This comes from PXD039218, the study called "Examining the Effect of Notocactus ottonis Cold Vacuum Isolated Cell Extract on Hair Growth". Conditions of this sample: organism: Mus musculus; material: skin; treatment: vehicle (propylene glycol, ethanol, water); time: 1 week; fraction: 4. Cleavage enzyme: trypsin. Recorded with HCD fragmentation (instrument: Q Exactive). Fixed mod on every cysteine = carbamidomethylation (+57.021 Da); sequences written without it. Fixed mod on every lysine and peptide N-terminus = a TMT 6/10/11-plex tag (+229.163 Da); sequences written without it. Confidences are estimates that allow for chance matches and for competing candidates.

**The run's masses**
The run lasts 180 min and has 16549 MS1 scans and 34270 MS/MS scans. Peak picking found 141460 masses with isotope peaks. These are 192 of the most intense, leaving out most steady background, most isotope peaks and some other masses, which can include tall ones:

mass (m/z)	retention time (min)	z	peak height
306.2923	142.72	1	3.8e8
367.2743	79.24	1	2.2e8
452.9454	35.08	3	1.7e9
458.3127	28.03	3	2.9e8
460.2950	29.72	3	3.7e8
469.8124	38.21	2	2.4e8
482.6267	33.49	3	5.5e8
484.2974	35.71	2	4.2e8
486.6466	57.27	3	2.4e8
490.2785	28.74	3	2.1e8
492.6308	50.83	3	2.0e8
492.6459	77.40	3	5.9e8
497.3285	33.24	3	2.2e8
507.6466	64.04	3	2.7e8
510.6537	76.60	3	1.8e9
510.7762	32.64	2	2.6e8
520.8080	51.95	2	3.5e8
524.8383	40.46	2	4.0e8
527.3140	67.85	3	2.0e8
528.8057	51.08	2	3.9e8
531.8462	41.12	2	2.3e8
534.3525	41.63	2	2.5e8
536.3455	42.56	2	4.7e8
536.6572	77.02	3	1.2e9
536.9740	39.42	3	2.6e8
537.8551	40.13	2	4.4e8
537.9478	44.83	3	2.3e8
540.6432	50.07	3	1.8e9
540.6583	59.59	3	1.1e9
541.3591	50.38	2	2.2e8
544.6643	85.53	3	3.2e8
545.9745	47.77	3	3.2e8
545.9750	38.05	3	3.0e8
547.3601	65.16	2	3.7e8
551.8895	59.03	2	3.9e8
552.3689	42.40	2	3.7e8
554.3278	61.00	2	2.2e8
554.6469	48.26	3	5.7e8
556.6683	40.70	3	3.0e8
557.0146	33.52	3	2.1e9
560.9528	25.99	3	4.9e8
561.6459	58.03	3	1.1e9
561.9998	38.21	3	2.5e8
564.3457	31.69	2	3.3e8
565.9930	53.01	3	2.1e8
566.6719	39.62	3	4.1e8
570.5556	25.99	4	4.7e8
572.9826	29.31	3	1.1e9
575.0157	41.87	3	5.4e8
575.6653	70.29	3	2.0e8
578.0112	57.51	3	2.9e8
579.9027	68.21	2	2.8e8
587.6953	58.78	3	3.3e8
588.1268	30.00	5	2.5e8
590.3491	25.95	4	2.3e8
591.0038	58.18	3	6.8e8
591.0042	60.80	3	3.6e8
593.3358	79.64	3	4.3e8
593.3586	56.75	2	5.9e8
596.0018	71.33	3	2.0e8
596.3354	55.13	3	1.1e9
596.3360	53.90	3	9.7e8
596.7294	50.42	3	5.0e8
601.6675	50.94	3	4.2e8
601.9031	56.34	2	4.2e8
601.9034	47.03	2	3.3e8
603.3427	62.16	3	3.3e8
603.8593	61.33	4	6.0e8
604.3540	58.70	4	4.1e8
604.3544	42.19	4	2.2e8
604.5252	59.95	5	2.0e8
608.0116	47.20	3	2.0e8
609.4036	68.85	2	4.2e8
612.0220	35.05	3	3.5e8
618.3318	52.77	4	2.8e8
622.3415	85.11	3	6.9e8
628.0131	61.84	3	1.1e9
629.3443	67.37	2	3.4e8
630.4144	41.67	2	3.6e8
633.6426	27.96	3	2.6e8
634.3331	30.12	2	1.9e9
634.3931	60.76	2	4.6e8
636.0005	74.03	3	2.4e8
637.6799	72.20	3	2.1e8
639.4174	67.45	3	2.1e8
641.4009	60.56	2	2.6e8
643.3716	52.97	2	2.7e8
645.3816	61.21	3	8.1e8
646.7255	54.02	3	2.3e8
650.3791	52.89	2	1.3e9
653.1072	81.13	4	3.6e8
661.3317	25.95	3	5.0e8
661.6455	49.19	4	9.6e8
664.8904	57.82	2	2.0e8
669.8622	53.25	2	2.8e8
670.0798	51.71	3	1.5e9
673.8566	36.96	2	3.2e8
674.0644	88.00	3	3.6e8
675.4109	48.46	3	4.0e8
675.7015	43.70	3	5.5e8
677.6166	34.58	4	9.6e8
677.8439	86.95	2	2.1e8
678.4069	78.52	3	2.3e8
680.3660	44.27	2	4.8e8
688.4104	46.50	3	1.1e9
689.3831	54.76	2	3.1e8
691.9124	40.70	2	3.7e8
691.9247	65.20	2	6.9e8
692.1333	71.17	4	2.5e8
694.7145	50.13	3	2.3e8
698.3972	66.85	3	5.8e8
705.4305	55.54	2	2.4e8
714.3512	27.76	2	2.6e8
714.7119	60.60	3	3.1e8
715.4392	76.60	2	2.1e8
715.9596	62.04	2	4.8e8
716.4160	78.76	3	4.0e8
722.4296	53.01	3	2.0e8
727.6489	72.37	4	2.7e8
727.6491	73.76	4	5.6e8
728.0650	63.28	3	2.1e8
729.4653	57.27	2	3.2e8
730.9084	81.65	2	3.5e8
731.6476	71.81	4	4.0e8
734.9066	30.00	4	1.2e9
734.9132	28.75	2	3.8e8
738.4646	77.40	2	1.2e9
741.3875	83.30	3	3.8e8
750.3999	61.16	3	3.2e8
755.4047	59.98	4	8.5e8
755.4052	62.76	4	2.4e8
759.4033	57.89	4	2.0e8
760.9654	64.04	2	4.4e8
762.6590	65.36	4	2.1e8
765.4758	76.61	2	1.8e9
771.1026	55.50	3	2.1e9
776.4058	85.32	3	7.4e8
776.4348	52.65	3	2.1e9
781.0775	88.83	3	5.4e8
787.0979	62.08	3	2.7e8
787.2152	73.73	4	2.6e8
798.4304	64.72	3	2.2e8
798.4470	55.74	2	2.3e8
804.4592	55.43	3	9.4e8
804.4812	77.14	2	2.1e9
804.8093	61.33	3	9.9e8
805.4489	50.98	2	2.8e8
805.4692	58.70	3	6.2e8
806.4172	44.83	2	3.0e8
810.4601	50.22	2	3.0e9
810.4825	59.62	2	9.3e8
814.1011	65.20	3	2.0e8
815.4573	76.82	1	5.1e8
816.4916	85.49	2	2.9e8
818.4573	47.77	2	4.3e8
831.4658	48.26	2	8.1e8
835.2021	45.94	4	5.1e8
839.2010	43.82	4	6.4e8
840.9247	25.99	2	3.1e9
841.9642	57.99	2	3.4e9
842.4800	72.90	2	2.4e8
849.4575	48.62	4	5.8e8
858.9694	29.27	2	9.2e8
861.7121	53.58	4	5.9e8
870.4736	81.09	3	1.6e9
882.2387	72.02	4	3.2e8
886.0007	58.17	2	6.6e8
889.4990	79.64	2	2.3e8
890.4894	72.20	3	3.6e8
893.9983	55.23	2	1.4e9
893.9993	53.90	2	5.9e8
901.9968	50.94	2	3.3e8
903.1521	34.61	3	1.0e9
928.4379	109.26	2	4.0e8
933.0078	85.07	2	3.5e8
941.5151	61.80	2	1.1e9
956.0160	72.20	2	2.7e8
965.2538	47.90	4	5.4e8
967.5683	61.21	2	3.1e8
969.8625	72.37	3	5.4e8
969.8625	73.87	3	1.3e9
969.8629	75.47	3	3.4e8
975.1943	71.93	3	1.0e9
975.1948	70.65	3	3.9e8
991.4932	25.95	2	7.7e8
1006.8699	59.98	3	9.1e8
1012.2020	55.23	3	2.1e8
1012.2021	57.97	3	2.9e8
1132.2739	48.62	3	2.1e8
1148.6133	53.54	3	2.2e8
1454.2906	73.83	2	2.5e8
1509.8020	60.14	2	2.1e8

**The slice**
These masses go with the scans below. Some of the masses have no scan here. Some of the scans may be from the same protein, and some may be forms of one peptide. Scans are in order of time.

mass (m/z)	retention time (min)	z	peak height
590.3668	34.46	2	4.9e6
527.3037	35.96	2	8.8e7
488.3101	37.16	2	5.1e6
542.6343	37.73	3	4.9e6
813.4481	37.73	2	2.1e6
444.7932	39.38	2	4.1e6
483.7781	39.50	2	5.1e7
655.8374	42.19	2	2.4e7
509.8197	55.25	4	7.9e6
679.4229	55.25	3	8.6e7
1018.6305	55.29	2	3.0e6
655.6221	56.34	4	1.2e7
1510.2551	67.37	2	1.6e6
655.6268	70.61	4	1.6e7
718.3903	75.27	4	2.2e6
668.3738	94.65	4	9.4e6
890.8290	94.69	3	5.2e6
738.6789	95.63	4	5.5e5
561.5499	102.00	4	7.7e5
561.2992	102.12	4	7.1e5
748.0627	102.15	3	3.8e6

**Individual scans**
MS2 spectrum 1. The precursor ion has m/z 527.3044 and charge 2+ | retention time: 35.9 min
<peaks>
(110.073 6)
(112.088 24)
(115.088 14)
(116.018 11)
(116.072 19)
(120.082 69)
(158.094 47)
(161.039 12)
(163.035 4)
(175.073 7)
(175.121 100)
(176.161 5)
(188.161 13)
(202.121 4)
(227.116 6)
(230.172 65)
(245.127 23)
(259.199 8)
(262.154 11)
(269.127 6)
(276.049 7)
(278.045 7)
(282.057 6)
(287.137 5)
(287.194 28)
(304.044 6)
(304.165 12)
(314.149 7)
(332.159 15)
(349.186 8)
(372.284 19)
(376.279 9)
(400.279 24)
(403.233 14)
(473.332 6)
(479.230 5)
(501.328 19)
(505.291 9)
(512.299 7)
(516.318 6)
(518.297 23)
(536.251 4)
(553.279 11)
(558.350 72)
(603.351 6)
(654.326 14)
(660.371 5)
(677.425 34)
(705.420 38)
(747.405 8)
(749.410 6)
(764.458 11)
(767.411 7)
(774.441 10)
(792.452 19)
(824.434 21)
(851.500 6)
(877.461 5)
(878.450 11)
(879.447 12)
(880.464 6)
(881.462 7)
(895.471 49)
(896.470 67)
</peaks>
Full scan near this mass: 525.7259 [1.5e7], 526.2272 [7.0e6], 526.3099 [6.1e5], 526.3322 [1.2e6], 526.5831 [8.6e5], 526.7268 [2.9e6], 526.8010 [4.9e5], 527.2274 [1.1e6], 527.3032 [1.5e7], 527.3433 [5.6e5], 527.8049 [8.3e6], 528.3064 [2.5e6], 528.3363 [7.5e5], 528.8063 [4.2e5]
Best hit: GLTGFSSR [firm, 99%]
Fragment ions:
  112.09 R-NH3 immonium
  120.08 F immonium
  158.09 y1-NH3
  175.07 int(SS)
  175.12 y1
  230.17 tag ion
  245.13 y2-NH3
  259.20 a1
  262.15 y2
  287.19 b1
  332.16 y3-NH3
  349.19 y3
  372.28 a2
  400.28 b2
  473.33 a3
  479.23 y4-NH3
  501.33 b3
  518.30 precursor-H2O(2+)
  536.25 y5-NH3
  553.28 y5
  558.35 b4
  654.33 y6
  677.43 a5
  705.42 b5
  764.46 a6
  767.41 y7
  774.44 b6-H2O
  792.45 b6

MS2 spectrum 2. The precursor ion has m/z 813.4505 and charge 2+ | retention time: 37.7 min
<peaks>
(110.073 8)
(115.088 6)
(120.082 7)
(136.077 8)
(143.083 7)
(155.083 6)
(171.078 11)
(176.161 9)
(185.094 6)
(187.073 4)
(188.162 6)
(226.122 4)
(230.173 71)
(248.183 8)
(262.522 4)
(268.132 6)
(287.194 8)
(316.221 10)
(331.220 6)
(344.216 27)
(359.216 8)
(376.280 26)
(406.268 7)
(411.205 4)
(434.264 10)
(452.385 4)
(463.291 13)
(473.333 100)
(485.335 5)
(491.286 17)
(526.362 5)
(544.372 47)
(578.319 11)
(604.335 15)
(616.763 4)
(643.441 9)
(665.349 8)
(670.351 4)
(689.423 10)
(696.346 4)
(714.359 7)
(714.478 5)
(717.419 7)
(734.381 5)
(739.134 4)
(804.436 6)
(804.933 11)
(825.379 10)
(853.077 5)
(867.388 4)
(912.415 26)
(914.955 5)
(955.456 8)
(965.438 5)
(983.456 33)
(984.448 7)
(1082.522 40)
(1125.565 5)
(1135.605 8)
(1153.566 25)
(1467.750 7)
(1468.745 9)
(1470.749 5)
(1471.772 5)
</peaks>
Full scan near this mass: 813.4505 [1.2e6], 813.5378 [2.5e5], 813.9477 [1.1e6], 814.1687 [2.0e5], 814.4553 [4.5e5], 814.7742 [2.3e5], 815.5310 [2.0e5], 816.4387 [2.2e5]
Best hit: NFSSCSAVAPK [firm, 99%]
Fragment ions:
  120.08 F immonium
  230.17 tag ion
  316.22 a1
  344.22 b1
  376.28 y1
  463.29 a2
  473.33 y2
  491.29 b2
  526.36 y3-H2O
  544.37 y3
  578.32 b3
  643.44 y4
  665.35 b4
  714.48 y5
  804.44 precursor-H2O(2+)
  804.93 precursor-NH3(2+)
  825.38 b5
  912.42 b6
  955.46 a7
  965.44 b7-H2O
  983.46 b7
  1082.52 b8
  1125.57 a9
  1135.61 y9
  1153.57 b9

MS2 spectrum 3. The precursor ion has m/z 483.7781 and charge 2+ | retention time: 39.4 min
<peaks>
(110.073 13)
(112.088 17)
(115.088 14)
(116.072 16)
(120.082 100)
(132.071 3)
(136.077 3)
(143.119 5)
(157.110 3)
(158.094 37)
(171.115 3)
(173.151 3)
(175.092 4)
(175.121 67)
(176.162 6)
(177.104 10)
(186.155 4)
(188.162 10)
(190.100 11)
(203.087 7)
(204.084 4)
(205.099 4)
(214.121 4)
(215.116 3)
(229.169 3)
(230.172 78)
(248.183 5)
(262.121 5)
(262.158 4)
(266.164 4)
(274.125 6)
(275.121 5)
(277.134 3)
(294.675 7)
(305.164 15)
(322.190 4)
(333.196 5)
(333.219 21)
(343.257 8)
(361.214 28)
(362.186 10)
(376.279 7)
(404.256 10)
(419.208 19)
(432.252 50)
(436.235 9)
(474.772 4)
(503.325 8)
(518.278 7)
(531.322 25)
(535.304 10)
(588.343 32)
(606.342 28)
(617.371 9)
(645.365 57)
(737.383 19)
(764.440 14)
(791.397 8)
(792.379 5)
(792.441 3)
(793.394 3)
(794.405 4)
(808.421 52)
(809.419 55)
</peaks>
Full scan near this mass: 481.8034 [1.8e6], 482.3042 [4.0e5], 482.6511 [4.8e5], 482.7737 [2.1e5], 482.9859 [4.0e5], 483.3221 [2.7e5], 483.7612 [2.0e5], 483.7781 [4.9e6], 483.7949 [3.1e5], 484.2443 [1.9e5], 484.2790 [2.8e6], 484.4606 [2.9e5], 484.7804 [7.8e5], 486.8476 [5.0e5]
Best hit: MAVGGFR [firm, 99%]
Fragment ions:
  112.09 R-NH3 immonium
  120.08 F immonium
  143.12 int(AV-CO)
  157.11 y1-H2O
  158.09 y1-NH3
  171.12 int(AV)
  175.12 y1
  177.10 int(GF-CO)
  205.10 int(GF)
  214.12 int(VGG)
  230.17 tag ion
  262.12 int(GGF)
  305.16 y2-NH3
  322.19 y2
  333.22 a1
  361.21 b1
  362.19 y3-NH3
  404.26 a2
  419.21 y4-NH3
  432.25 b2
  436.24 y4
  474.77 precursor-H2O(2+)
  503.33 a3
  518.28 y5-NH3
  531.32 b3
  535.30 y5
  588.34 b4
  606.34 y6
  617.37 a5
  645.37 b5
  764.44 a6
  792.44 b6

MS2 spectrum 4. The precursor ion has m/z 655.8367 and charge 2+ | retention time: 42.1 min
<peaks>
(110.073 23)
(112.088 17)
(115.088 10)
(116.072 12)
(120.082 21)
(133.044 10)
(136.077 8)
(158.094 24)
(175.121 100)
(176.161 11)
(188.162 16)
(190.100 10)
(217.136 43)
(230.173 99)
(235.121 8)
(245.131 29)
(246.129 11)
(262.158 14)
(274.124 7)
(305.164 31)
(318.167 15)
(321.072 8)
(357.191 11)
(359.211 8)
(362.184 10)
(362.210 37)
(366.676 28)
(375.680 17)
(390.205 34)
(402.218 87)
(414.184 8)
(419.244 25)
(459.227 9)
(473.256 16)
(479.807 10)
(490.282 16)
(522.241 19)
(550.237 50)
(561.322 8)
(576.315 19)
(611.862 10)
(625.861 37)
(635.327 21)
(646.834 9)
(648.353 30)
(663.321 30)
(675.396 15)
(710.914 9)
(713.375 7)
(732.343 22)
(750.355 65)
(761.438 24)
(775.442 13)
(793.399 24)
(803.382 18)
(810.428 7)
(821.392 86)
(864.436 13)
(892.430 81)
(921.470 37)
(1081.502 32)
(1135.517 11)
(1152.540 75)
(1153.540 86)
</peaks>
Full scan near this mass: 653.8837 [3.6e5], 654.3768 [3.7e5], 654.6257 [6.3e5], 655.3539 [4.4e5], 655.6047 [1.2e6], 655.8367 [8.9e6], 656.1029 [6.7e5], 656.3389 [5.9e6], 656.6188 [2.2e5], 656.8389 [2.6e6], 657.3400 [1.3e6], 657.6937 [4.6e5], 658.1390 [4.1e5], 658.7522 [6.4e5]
Best hit: CCISAAPFR [firm, 99%]
Fragment ions:
  112.09 R-NH3 immonium
  120.08 F immonium
  133.04 C(cam) immonium
  158.09 y1-NH3
  175.12 y1
  217.14 int(PF-CO)
  230.17 tag ion
  245.13 int(PF)
  246.13 int(CI-CO)
  274.12 int(CI)
  305.16 y2-NH3
  362.21 a1
  390.21 b1
  402.22 y3-NH3
  419.24 y3
  473.26 y4-NH3
  490.28 y4
  522.24 a2
  550.24 b2
  561.32 y5
  635.33 a3
  646.83 precursor-H2O(2+)
  648.35 y6
  663.32 b3
  732.34 b4-H2O
  750.36 b4
  761.44 y7
  793.40 a5
  803.38 b5-H2O
  821.39 b5
  864.44 a6
  892.43 b6
  921.47 y8

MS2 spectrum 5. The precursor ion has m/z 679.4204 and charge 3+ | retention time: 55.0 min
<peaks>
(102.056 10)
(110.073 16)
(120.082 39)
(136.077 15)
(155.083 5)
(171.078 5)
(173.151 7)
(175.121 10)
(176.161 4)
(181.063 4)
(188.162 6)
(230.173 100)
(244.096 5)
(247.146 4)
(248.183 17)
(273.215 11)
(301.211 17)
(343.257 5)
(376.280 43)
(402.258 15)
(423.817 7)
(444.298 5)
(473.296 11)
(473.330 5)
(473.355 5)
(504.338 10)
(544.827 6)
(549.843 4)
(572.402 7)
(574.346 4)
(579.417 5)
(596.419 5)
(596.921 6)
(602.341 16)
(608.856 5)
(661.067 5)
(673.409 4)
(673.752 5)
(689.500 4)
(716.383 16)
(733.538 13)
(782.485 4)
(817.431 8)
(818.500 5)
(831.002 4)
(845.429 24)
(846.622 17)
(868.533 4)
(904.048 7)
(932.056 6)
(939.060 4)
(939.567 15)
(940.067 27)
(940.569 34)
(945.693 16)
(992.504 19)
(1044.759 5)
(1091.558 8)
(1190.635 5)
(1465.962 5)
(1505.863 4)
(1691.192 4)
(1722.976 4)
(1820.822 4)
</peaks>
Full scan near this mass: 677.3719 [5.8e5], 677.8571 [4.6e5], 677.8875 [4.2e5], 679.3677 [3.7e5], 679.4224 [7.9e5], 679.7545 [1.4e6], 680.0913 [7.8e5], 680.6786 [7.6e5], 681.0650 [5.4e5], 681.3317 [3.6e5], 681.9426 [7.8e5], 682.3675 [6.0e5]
Best hit: ATAENEFVVLKK [firm, 99%]
Fragment ions:
  102.06 E immonium
  120.08 F immonium
  230.17 tag ion
  244.10 int(EN)
  247.15 int(FV)
  273.22 a1
  301.21 b1
  376.28 y1
  402.26 b2
  423.82 y3(2+)
  473.30 b3
  473.36 y4(2+)
  574.35 a4
  596.42 y6(2+)
  596.92 y6(2+)+i
  602.34 b4
  673.41 precursor-H2O(3+)
  673.75 precursor-NH3(3+)
  716.38 b5
  733.54 y2
  782.49 y9(2+)
  817.43 a6
  831.00 b11(2+)
  845.43 b6
  846.62 y3
  868.53 y11(2+)
  945.69 y4
  992.50 b7
  1044.76 y5
  1091.56 b8
  1190.64 b9

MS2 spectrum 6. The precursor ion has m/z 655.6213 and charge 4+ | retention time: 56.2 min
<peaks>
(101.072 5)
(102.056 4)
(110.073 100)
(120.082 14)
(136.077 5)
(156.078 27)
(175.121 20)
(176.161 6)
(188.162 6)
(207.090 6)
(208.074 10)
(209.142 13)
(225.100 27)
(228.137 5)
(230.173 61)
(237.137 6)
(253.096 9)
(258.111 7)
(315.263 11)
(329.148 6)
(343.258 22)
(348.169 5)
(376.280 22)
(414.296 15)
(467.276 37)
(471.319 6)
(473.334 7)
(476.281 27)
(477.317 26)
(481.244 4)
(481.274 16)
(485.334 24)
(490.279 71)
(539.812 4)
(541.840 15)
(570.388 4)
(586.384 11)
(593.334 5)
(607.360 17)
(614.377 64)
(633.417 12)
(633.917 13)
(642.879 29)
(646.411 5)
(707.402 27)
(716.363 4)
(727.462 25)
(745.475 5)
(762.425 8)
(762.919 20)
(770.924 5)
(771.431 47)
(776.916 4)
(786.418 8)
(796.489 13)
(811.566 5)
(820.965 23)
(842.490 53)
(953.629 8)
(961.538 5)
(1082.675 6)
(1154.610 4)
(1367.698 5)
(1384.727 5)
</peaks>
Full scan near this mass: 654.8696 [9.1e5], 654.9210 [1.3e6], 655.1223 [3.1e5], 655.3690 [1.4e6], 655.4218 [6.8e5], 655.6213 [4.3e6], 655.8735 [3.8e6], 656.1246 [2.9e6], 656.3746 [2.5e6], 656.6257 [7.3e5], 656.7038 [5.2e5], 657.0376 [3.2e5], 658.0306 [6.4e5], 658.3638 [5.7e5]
Best hit: LAAELN(+0.98)HVQEAMEGYKK [firm, 99%]
Fragment ions:
  101.07 Q immonium
  102.06 E immonium
  110.07 H immonium
  136.08 Y immonium
  209.14 int(HV-CO)
  225.10 int(N(+0.98)H-CO)
  228.14 int(VQ)
  230.17 tag ion
  237.14 int(HV)
  253.10 int(N(+0.98)H)
  258.11 int(QE)
  315.26 a1
  329.15 int(QEA)
  343.26 b1
  376.28 y1
  414.30 b2
  477.32 y4(2+)
  481.27 b7-H2O(2+)
  485.33 b3
  490.28 b7(2+)
  539.81 b8(2+)
  541.84 y5(2+)
  586.38 a4
  593.33 y11(3+)
  607.36 y6(2+)
  614.38 b4
  642.88 y7(2+)
  707.40 y8(2+)
  727.46 b5
  762.43 y9-H2O(2+)
  762.92 y9-NH3(2+)
  771.43 y9(2+)
  820.97 y10(2+)
  842.49 b6
  953.63 y4
  961.54 b7-H2O
  1082.68 y5

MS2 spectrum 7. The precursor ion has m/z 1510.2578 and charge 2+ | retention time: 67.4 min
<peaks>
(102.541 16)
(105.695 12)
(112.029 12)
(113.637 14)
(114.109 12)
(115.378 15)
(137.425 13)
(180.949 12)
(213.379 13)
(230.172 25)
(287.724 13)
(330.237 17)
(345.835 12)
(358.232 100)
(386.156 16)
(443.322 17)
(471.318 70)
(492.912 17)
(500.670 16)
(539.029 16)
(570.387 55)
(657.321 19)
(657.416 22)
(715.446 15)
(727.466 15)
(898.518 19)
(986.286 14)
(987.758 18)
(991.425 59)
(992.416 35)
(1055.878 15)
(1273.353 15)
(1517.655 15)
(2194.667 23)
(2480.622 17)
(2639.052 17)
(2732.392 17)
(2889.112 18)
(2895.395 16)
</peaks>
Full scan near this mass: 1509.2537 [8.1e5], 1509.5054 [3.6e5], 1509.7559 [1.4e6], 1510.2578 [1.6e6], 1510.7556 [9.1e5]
Best hit: QIVSGPSVTGGSITVMAPDSCSPCQPR selected as M+2 [good, 90%]
Fragment ions:
  230.17 tag ion
  330.24 a1
  358.23 b1
  386.16 int(PCQ)
  443.32 a2
  471.32 b2
  570.39 b3
  657.32 y5
  657.42 b4
  898.52 b7
  991.43 y8

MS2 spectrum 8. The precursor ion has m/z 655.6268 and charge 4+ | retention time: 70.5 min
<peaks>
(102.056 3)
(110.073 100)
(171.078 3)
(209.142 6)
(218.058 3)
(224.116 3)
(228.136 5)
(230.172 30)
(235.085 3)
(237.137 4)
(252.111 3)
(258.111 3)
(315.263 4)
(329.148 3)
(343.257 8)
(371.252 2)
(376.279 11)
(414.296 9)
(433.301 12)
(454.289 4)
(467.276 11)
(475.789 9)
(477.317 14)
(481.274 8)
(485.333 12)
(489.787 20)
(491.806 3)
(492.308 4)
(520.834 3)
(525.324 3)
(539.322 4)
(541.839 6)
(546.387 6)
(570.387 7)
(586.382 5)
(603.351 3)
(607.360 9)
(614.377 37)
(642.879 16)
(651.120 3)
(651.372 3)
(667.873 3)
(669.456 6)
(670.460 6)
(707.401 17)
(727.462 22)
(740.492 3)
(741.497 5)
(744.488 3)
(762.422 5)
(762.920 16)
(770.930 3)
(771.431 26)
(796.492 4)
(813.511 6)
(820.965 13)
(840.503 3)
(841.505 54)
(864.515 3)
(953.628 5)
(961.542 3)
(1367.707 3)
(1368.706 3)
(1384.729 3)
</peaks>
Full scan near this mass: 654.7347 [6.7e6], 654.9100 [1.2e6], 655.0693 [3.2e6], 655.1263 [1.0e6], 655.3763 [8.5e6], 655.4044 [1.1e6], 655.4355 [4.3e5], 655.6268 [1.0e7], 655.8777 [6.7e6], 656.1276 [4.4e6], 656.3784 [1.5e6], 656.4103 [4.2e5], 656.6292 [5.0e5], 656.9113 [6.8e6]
Best hit: LAAELNHVQEAMEGYKK selected as M+1 [firm, 99%]
Fragment ions:
  102.06 E immonium
  110.07 H immonium
  209.14 int(HV-CO)
  224.12 int(NH-CO)
  228.14 int(LN)
  230.17 tag ion
  237.14 int(HV)
  252.11 int(NH)
  258.11 int(QE)
  315.26 a1
  329.15 int(QEA)
  343.26 b1
  376.28 y1
  414.30 b2
  477.32 y4(2+)
  481.27 b7-NH3(2+)
  485.33 b3
  489.79 b7(2+)
  539.32 b8(2+)
  541.84 y5(2+)
  586.38 a4
  603.35 b9(2+)
  607.36 y6(2+)
  614.38 b4
  642.88 y7(2+)
  651.12 precursor-NH3(4+)
  651.37 precursor-NH3(4+)+i
  667.87 b10(2+)
  707.40 y8(2+)
  727.46 b5
  762.42 y9-H2O(2+)
  762.92 y9-NH3(2+)
  771.43 y9(2+)
  813.51 a6
  820.97 y10(2+)
  841.51 b6
  953.63 y4
  961.54 b7-NH3

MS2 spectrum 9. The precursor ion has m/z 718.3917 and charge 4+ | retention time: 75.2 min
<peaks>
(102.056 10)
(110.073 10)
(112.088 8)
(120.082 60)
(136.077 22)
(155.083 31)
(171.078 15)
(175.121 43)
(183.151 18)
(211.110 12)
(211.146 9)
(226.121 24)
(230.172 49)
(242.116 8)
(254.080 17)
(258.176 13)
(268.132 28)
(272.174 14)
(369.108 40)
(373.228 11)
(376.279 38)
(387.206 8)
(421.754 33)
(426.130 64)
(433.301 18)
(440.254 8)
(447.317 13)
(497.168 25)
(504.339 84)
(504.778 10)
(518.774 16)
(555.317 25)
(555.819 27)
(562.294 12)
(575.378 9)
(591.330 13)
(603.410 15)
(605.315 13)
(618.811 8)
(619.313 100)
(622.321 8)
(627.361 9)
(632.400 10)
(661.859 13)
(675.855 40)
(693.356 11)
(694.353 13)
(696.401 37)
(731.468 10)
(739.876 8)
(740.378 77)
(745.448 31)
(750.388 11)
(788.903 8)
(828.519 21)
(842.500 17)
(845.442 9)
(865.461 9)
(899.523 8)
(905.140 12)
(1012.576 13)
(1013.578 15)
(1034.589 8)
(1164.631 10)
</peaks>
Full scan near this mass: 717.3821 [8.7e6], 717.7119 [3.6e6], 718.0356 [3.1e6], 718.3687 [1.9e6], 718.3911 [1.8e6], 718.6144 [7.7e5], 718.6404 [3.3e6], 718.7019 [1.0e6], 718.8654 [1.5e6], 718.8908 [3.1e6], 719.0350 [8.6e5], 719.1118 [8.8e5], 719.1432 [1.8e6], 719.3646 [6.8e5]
Best hit: KCCESNLEPLFGGYIEALRR [firm, 99%]
Fragment ions:
  102.06 E immonium
  112.09 R-NH3 immonium
  120.08 F immonium
  136.08 Y immonium
  175.12 y1
  230.17 tag ion
  258.18 y4(2+)
  518.77 b4(2+)
  562.29 b5(2+)
  591.33 y10(2+)
  619.31 b6(2+)
  627.36 y5-NH3
  675.86 b7(2+)
  696.40 y12(2+)
  740.38 b8(2+)
  788.90 b9(2+)
  845.44 b10(2+)
  1034.59 y9
  1164.63 y10-NH3

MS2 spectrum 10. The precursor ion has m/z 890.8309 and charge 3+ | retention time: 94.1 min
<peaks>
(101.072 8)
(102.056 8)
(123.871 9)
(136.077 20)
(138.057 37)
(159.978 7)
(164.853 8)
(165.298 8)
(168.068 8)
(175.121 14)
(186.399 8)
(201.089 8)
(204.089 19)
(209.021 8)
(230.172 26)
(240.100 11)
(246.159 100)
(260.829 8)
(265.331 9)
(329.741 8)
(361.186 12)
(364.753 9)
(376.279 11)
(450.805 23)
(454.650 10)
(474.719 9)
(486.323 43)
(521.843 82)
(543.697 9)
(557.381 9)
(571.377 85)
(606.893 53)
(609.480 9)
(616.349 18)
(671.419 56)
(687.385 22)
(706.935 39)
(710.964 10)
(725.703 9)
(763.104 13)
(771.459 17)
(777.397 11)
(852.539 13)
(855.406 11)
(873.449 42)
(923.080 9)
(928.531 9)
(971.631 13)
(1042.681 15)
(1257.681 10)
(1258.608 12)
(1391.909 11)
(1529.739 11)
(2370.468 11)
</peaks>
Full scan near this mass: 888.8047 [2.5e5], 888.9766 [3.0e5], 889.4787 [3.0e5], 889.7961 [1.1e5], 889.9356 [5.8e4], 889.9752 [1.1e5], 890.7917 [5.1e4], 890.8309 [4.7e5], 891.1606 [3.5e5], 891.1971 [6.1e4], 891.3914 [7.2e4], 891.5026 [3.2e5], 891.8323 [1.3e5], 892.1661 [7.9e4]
Best hit: AKLEAAVAEAEQQGEAALADAR [firm, 99%]
Fragment ions:
  101.07 Q immonium
  102.06 E immonium
  175.12 y1
  201.09 int(EA)
  230.17 tag ion
  246.16 y2
  329.74 b2(2+)
  361.19 y3
  450.81 b4(2+)
  486.32 b5(2+)
  521.84 b6(2+)
  571.38 b7(2+)
  606.89 b8(2+)
  616.35 y6
  671.42 b9(2+)
  687.39 y7
  706.94 b10(2+)
  771.46 b11(2+)
  873.45 y9
  971.63 b5
  1042.68 b6
  1258.61 y12
  1529.74 y15

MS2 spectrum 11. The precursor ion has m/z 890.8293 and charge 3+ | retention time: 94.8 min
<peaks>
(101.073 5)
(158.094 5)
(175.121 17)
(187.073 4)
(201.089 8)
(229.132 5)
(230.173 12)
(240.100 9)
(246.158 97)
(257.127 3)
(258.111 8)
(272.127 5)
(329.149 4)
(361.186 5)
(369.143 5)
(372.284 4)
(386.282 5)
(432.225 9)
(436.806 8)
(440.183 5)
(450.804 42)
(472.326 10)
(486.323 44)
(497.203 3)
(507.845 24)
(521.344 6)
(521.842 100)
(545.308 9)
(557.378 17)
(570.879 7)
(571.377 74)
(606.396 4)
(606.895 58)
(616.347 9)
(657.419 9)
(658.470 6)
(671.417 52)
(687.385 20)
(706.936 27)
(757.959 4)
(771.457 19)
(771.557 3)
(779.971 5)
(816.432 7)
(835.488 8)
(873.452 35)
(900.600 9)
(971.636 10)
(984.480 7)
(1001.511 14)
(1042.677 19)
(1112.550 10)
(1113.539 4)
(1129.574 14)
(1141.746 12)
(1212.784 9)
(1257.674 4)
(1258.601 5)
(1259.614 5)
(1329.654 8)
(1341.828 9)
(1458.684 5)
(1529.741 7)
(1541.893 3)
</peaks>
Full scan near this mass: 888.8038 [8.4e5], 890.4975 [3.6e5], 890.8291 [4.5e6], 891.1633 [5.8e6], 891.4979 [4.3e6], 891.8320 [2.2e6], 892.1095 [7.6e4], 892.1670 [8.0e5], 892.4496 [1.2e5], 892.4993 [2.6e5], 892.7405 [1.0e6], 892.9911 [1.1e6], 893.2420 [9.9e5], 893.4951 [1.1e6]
Same precursor as scan 10. Recurring here: that scan's b11(2+), y1, y2, y3, y6, y7, y9 and y15.
Best hit: AKLEAAVAEAEQQGEAALADAR [firm, 99%]
Fragment ions:
  101.07 Q immonium
  158.09 y1-NH3
  175.12 y1
  187.07 int(GE)
  201.09 int(EA)
  229.13 y2-NH3
  230.17 tag ion
  240.10 int(EQ-H2O)
  246.16 y2
  257.13 int(QQ)
  258.11 int(EQ)
  272.13 int(EAA)
  329.15 int(AEQ)
  361.19 y3
  386.28 b3(2+)
  432.23 y4
  450.80 b4(2+)
  486.32 b5(2+)
  521.84 b6(2+)
  545.31 y5
  571.38 b7(2+)
  606.90 b8(2+)
  616.35 y6
  658.47 b2
  671.42 b9(2+)
  687.39 y7
  706.94 b10(2+)
  771.46 b11(2+)
  771.56 b3
  816.43 y8
  835.49 b12(2+)
  873.45 y9
  900.60 b4
  971.64 b5
  984.48 y10-NH3
  1001.51 y10
  1042.68 b6
  1112.55 y11-NH3
  1129.57 y11
  1141.75 b7
  1212.78 b8
  1329.65 y13
  1341.83 b9
  1458.68 y14
  1529.74 y15

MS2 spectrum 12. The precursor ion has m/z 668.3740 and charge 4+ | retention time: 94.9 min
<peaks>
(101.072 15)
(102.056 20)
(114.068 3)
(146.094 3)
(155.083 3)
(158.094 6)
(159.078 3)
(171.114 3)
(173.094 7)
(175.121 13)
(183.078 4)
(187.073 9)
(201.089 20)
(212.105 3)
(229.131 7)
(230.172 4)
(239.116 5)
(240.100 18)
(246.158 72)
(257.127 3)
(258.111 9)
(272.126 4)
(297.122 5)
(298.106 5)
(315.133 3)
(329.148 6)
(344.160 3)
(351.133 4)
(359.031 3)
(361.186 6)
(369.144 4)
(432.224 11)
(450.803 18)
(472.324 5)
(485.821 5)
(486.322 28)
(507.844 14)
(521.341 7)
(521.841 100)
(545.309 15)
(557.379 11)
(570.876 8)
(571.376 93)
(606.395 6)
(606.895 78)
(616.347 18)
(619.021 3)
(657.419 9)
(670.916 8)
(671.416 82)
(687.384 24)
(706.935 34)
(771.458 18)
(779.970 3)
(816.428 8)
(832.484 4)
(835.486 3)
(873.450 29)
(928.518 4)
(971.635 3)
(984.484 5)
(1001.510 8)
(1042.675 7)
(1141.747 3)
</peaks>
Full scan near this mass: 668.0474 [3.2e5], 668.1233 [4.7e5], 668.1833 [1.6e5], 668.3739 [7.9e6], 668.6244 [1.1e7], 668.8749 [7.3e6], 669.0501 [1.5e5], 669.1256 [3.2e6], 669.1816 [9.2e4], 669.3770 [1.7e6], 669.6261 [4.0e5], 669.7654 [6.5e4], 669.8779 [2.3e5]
The same neutral mass as scan 11, at another charge and at about the same time. The peaks in common include that scan's y3, y4, y5, y6, y7, y8, y9 and y10.
Best hit: AKLEAAVAEAEQQGEAALADAR [firm, 99%]
Fragment ions:
  101.07 Q immonium
  102.06 E immonium
  158.09 y1-NH3
  159.08 int(GE-CO)
  171.11 int(AV)
  173.09 int(EA-CO)
  175.12 y1
  183.08 int(EA-H2O)
  187.07 int(GE)
  201.09 int(EA)
  229.13 y2-NH3
  230.17 tag ion
  240.10 int(EQ-H2O)
  246.16 y2
  257.13 int(QQ)
  258.11 int(EQ)
  272.13 int(EAA)
  297.12 int(QGE-H2O)
  315.13 int(QGE)
  329.15 int(AEQ)
  344.16 y3-NH3
  361.19 y3
  432.22 y4
  450.80 b4(2+)
  486.32 b5(2+)
  521.84 b6(2+)
  545.31 y5
  571.38 b7(2+)
  606.90 b8(2+)
  616.35 y6
  671.42 b9(2+)
  687.38 y7
  706.94 b10(2+)
  771.46 b11(2+)
  816.43 y8
  835.49 b12(2+)
  873.45 y9
  971.64 b5
  984.48 y10-NH3
  1001.51 y10
  1042.68 b6
  1141.75 b7

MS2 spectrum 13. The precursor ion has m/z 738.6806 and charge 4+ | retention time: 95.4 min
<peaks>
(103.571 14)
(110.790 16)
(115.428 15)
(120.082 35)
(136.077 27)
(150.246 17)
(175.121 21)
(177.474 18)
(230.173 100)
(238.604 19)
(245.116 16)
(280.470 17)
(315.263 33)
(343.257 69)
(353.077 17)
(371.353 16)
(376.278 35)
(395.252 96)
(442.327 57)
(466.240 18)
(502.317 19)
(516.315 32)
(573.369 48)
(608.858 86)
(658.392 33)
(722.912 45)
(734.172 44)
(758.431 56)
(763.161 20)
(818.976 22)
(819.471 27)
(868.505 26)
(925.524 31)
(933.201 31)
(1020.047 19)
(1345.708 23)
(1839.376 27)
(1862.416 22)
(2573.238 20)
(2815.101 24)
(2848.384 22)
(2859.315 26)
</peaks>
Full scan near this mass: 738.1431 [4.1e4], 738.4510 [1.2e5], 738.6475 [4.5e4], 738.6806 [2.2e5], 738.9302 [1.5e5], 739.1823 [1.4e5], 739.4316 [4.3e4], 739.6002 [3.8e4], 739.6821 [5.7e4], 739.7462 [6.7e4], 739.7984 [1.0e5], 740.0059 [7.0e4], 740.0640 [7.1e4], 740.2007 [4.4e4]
Best hit: KSDLEANVEALVEESSFLKR [good, 90%]
Fragment ions:
  120.08 F immonium
  175.12 y1
  230.17 tag ion
  395.25 b3(2+)
  516.32 b5(2+)
  608.86 b7(2+)
  658.39 b8(2+)
  722.91 b9(2+)
  734.17 precursor-H2O(4+)
  758.43 b10(2+)
  868.51 y13(2+)
  925.52 y14(2+)

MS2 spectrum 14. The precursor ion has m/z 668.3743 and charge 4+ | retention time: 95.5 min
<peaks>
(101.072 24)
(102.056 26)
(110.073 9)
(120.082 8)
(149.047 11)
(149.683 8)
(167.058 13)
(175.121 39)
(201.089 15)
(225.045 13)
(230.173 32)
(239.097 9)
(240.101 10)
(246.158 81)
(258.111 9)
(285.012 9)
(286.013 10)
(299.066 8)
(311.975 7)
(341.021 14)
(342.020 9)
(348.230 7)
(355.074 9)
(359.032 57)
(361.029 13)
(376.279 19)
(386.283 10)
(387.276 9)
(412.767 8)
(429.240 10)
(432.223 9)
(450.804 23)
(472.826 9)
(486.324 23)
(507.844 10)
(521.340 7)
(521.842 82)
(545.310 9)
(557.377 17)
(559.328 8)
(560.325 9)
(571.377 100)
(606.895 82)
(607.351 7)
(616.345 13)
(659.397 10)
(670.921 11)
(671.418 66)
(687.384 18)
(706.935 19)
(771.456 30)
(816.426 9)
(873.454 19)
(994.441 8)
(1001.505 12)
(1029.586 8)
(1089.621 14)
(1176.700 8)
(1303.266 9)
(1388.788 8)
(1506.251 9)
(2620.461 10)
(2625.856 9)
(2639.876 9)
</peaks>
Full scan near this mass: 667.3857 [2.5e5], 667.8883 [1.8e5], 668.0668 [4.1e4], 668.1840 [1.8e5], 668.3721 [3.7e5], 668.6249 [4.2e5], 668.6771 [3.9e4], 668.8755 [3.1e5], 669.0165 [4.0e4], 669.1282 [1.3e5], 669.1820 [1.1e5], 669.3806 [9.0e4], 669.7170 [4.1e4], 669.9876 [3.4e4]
Same precursor as scan 12. Recurring here: scan 12's y2, y4, y5, y6, y7, y8, y9 and y10.
Best hit: AKLEAAVAEAEQQGEAALADAR [firm, 99%]
Fragment ions:
  101.07 Q immonium
  102.06 E immonium
  175.12 y1
  201.09 int(EA)
  230.17 tag ion
  240.10 int(EQ-H2O)
  246.16 y2
  258.11 int(EQ)
  386.28 b3(2+)
  432.22 y4
  450.80 b4(2+)
  486.32 b5(2+)
  521.84 b6(2+)
  545.31 y5
  571.38 b7(2+)
  606.90 b8(2+)
  616.35 y6
  671.42 b9(2+)
  687.38 y7
  706.94 b10(2+)
  771.46 b11(2+)
  816.43 y8
  873.45 y9
  1001.51 y10

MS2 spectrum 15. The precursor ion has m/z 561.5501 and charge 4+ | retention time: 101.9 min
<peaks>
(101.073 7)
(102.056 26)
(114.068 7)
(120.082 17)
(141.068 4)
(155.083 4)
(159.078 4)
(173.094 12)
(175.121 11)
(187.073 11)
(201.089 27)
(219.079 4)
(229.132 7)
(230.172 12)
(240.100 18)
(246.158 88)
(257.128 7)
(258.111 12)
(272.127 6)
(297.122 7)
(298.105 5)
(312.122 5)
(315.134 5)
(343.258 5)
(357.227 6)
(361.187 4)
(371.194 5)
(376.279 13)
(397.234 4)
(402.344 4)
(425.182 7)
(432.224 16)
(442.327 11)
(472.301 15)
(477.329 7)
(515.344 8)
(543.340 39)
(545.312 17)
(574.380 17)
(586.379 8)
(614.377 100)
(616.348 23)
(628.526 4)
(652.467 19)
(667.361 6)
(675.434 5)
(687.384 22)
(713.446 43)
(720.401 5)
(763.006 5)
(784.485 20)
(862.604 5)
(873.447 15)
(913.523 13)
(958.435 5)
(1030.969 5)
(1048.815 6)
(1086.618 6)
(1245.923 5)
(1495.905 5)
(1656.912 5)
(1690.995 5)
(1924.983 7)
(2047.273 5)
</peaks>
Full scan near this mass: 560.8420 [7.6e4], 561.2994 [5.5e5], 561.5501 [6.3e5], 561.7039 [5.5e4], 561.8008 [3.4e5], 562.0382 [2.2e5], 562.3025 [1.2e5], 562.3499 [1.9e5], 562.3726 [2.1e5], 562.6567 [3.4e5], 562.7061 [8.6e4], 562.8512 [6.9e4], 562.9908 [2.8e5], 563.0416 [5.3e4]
Best hit: LEAAVAEAEQQGEAALADAR selected as M+1 [firm, 99%]
Fragment ions:
  101.07 Q immonium
  102.06 E immonium
  159.08 int(GE-CO)
  173.09 int(EA-CO)
  175.12 y1
  187.07 int(GE)
  201.09 int(EA)
  229.13 y2-NH3
  230.17 tag ion
  240.10 int(EQ-H2O)
  246.16 y2
  257.13 int(QQ)
  258.11 int(EQ)
  272.13 int(EAA)
  297.12 int(QGE-H2O)
  315.13 int(QGE)
  343.26 b1
  361.19 y3
  371.19 int(EAAV)
  432.22 y4
  472.30 b2
  515.34 a3
  543.34 b3
  545.31 y5
  586.38 a4
  614.38 b4
  616.35 y6
  687.38 y7
  713.45 b5
  784.49 b6
  873.45 y9
  913.52 b7

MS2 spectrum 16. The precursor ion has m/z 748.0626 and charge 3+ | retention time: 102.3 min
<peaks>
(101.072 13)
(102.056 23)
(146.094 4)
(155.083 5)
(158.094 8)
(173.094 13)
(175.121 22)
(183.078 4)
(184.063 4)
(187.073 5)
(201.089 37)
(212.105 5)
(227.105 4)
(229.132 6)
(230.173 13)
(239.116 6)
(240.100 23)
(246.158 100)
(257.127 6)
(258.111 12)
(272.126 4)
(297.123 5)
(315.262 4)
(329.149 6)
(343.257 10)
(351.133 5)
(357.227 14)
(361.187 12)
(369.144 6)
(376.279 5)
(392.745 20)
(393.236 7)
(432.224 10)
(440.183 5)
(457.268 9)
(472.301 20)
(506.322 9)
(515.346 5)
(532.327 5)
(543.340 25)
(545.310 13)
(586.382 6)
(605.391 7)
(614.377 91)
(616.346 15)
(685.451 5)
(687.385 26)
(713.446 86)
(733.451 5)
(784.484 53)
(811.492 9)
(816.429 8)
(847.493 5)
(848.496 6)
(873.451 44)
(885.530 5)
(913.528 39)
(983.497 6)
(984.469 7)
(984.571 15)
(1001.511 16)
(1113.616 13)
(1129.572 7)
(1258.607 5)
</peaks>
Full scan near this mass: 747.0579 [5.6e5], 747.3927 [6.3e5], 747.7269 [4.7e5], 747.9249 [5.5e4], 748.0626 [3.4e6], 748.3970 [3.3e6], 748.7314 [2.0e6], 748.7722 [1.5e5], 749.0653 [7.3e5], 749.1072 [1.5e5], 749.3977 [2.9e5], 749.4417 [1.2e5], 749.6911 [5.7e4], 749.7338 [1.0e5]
Relative to scan 11, the neutral mass is about 428.30 Da lighter. Shared peaks include scan 11's y4, y5, y6, y7, y8, y9, y10 and y11. Shifted by that mass: that scan's b3 to 343.26 (b1 here), b4 to 472.30 (b2 here), b5 to 543.34 (b3 here), b6 to 614.38 (b4 here), b7 to 713.45 (b5 here).
Best hit: LEAAVAEAEQQGEAALADAR [firm, 99%]
Fragment ions:
  101.07 Q immonium
  102.06 E immonium
  158.09 y1-NH3
  173.09 int(EA-CO)
  175.12 y1
  183.08 int(EA-H2O)
  187.07 int(GE)
  201.09 int(EA)
  229.13 y2-NH3
  230.17 tag ion
  240.10 int(EQ-H2O)
  246.16 y2
  257.13 int(QQ)
  258.11 int(EQ)
  272.13 int(EAA)
  315.26 a1
  329.15 int(AEQ)
  343.26 b1
  361.19 y3
  432.22 y4
  472.30 b2
  515.35 a3
  543.34 b3
  545.31 y5
  586.38 a4
  614.38 b4
  616.35 y6
  685.45 a5
  687.39 y7
  713.45 b5
  784.48 b6
  816.43 y8
  873.45 y9
  885.53 a7
  913.53 b7
  983.50 y10-H2O
  984.57 b8
  1001.51 y10
  1113.62 b9
  1129.57 y11
  1258.61 y12

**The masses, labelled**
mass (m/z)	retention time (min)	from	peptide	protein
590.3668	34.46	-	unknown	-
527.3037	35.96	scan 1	GLTGFSSR	Krt85 (or a close relative)
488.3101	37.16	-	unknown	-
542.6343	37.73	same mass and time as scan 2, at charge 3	NFSSCSAVAPK	Krt85 (or a close relative)
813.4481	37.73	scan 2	NFSSCSAVAPK	Krt85 (or a close relative)
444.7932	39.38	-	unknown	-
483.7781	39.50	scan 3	MAVGGFR	Krt85 (or a close relative)
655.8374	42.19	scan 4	CCISAAPFR	Krt85 (or a close relative)
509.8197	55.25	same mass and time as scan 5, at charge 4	ATAENEFVVLKK	Krt85 (or a close relative)
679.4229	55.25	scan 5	ATAENEFVVLKK	Krt85 (or a close relative)
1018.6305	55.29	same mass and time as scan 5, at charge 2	ATAENEFVVLKK	Krt85 (or a close relative)
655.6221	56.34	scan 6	LAAELN(+0.98)HVQEAMEGYKK	Krt85 (or a close relative)
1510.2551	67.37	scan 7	QIVSGPSVTGGSITVMAPDSCSPCQPR selected as M+2	Krt85 (or a close relative)
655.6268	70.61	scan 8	LAAELNHVQEAMEGYKK selected as M+1	Krt85 (or a close relative)
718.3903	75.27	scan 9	KCCESNLEPLFGGYIEALRR	Krt85 (or a close relative)
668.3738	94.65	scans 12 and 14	AKLEAAVAEAEQQGEAALADAR	Krt85 (or a close relative)
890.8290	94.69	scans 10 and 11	AKLEAAVAEAEQQGEAALADAR	Krt85 (or a close relative)
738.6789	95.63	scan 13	KSDLEANVEALVEESSFLKR	Krt85 (or a close relative)
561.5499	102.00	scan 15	LEAAVAEAEQQGEAALADAR selected as M+1	Krt85 (or a close relative)
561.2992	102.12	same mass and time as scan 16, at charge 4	LEAAVAEAEQQGEAALADAR	Krt85 (or a close relative)
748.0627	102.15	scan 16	LEAAVAEAEQQGEAALADAR	Krt85 (or a close relative)

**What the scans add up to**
- Scans 1, 2, 3, 4, 5, 6, 7, 8, 9, 10, 11, 12, 13, 14, 15 and 16: 11 peptides of Keratin, type II cuticular Hb5 (Krt85, Q9Z2T6, Mus musculus). These scans cover residues 17-27, 32-40, 47-54, 66-72, 162-181, 193-209, 219-230, 239-258, 361-382 and 466-492 of its 507 residues.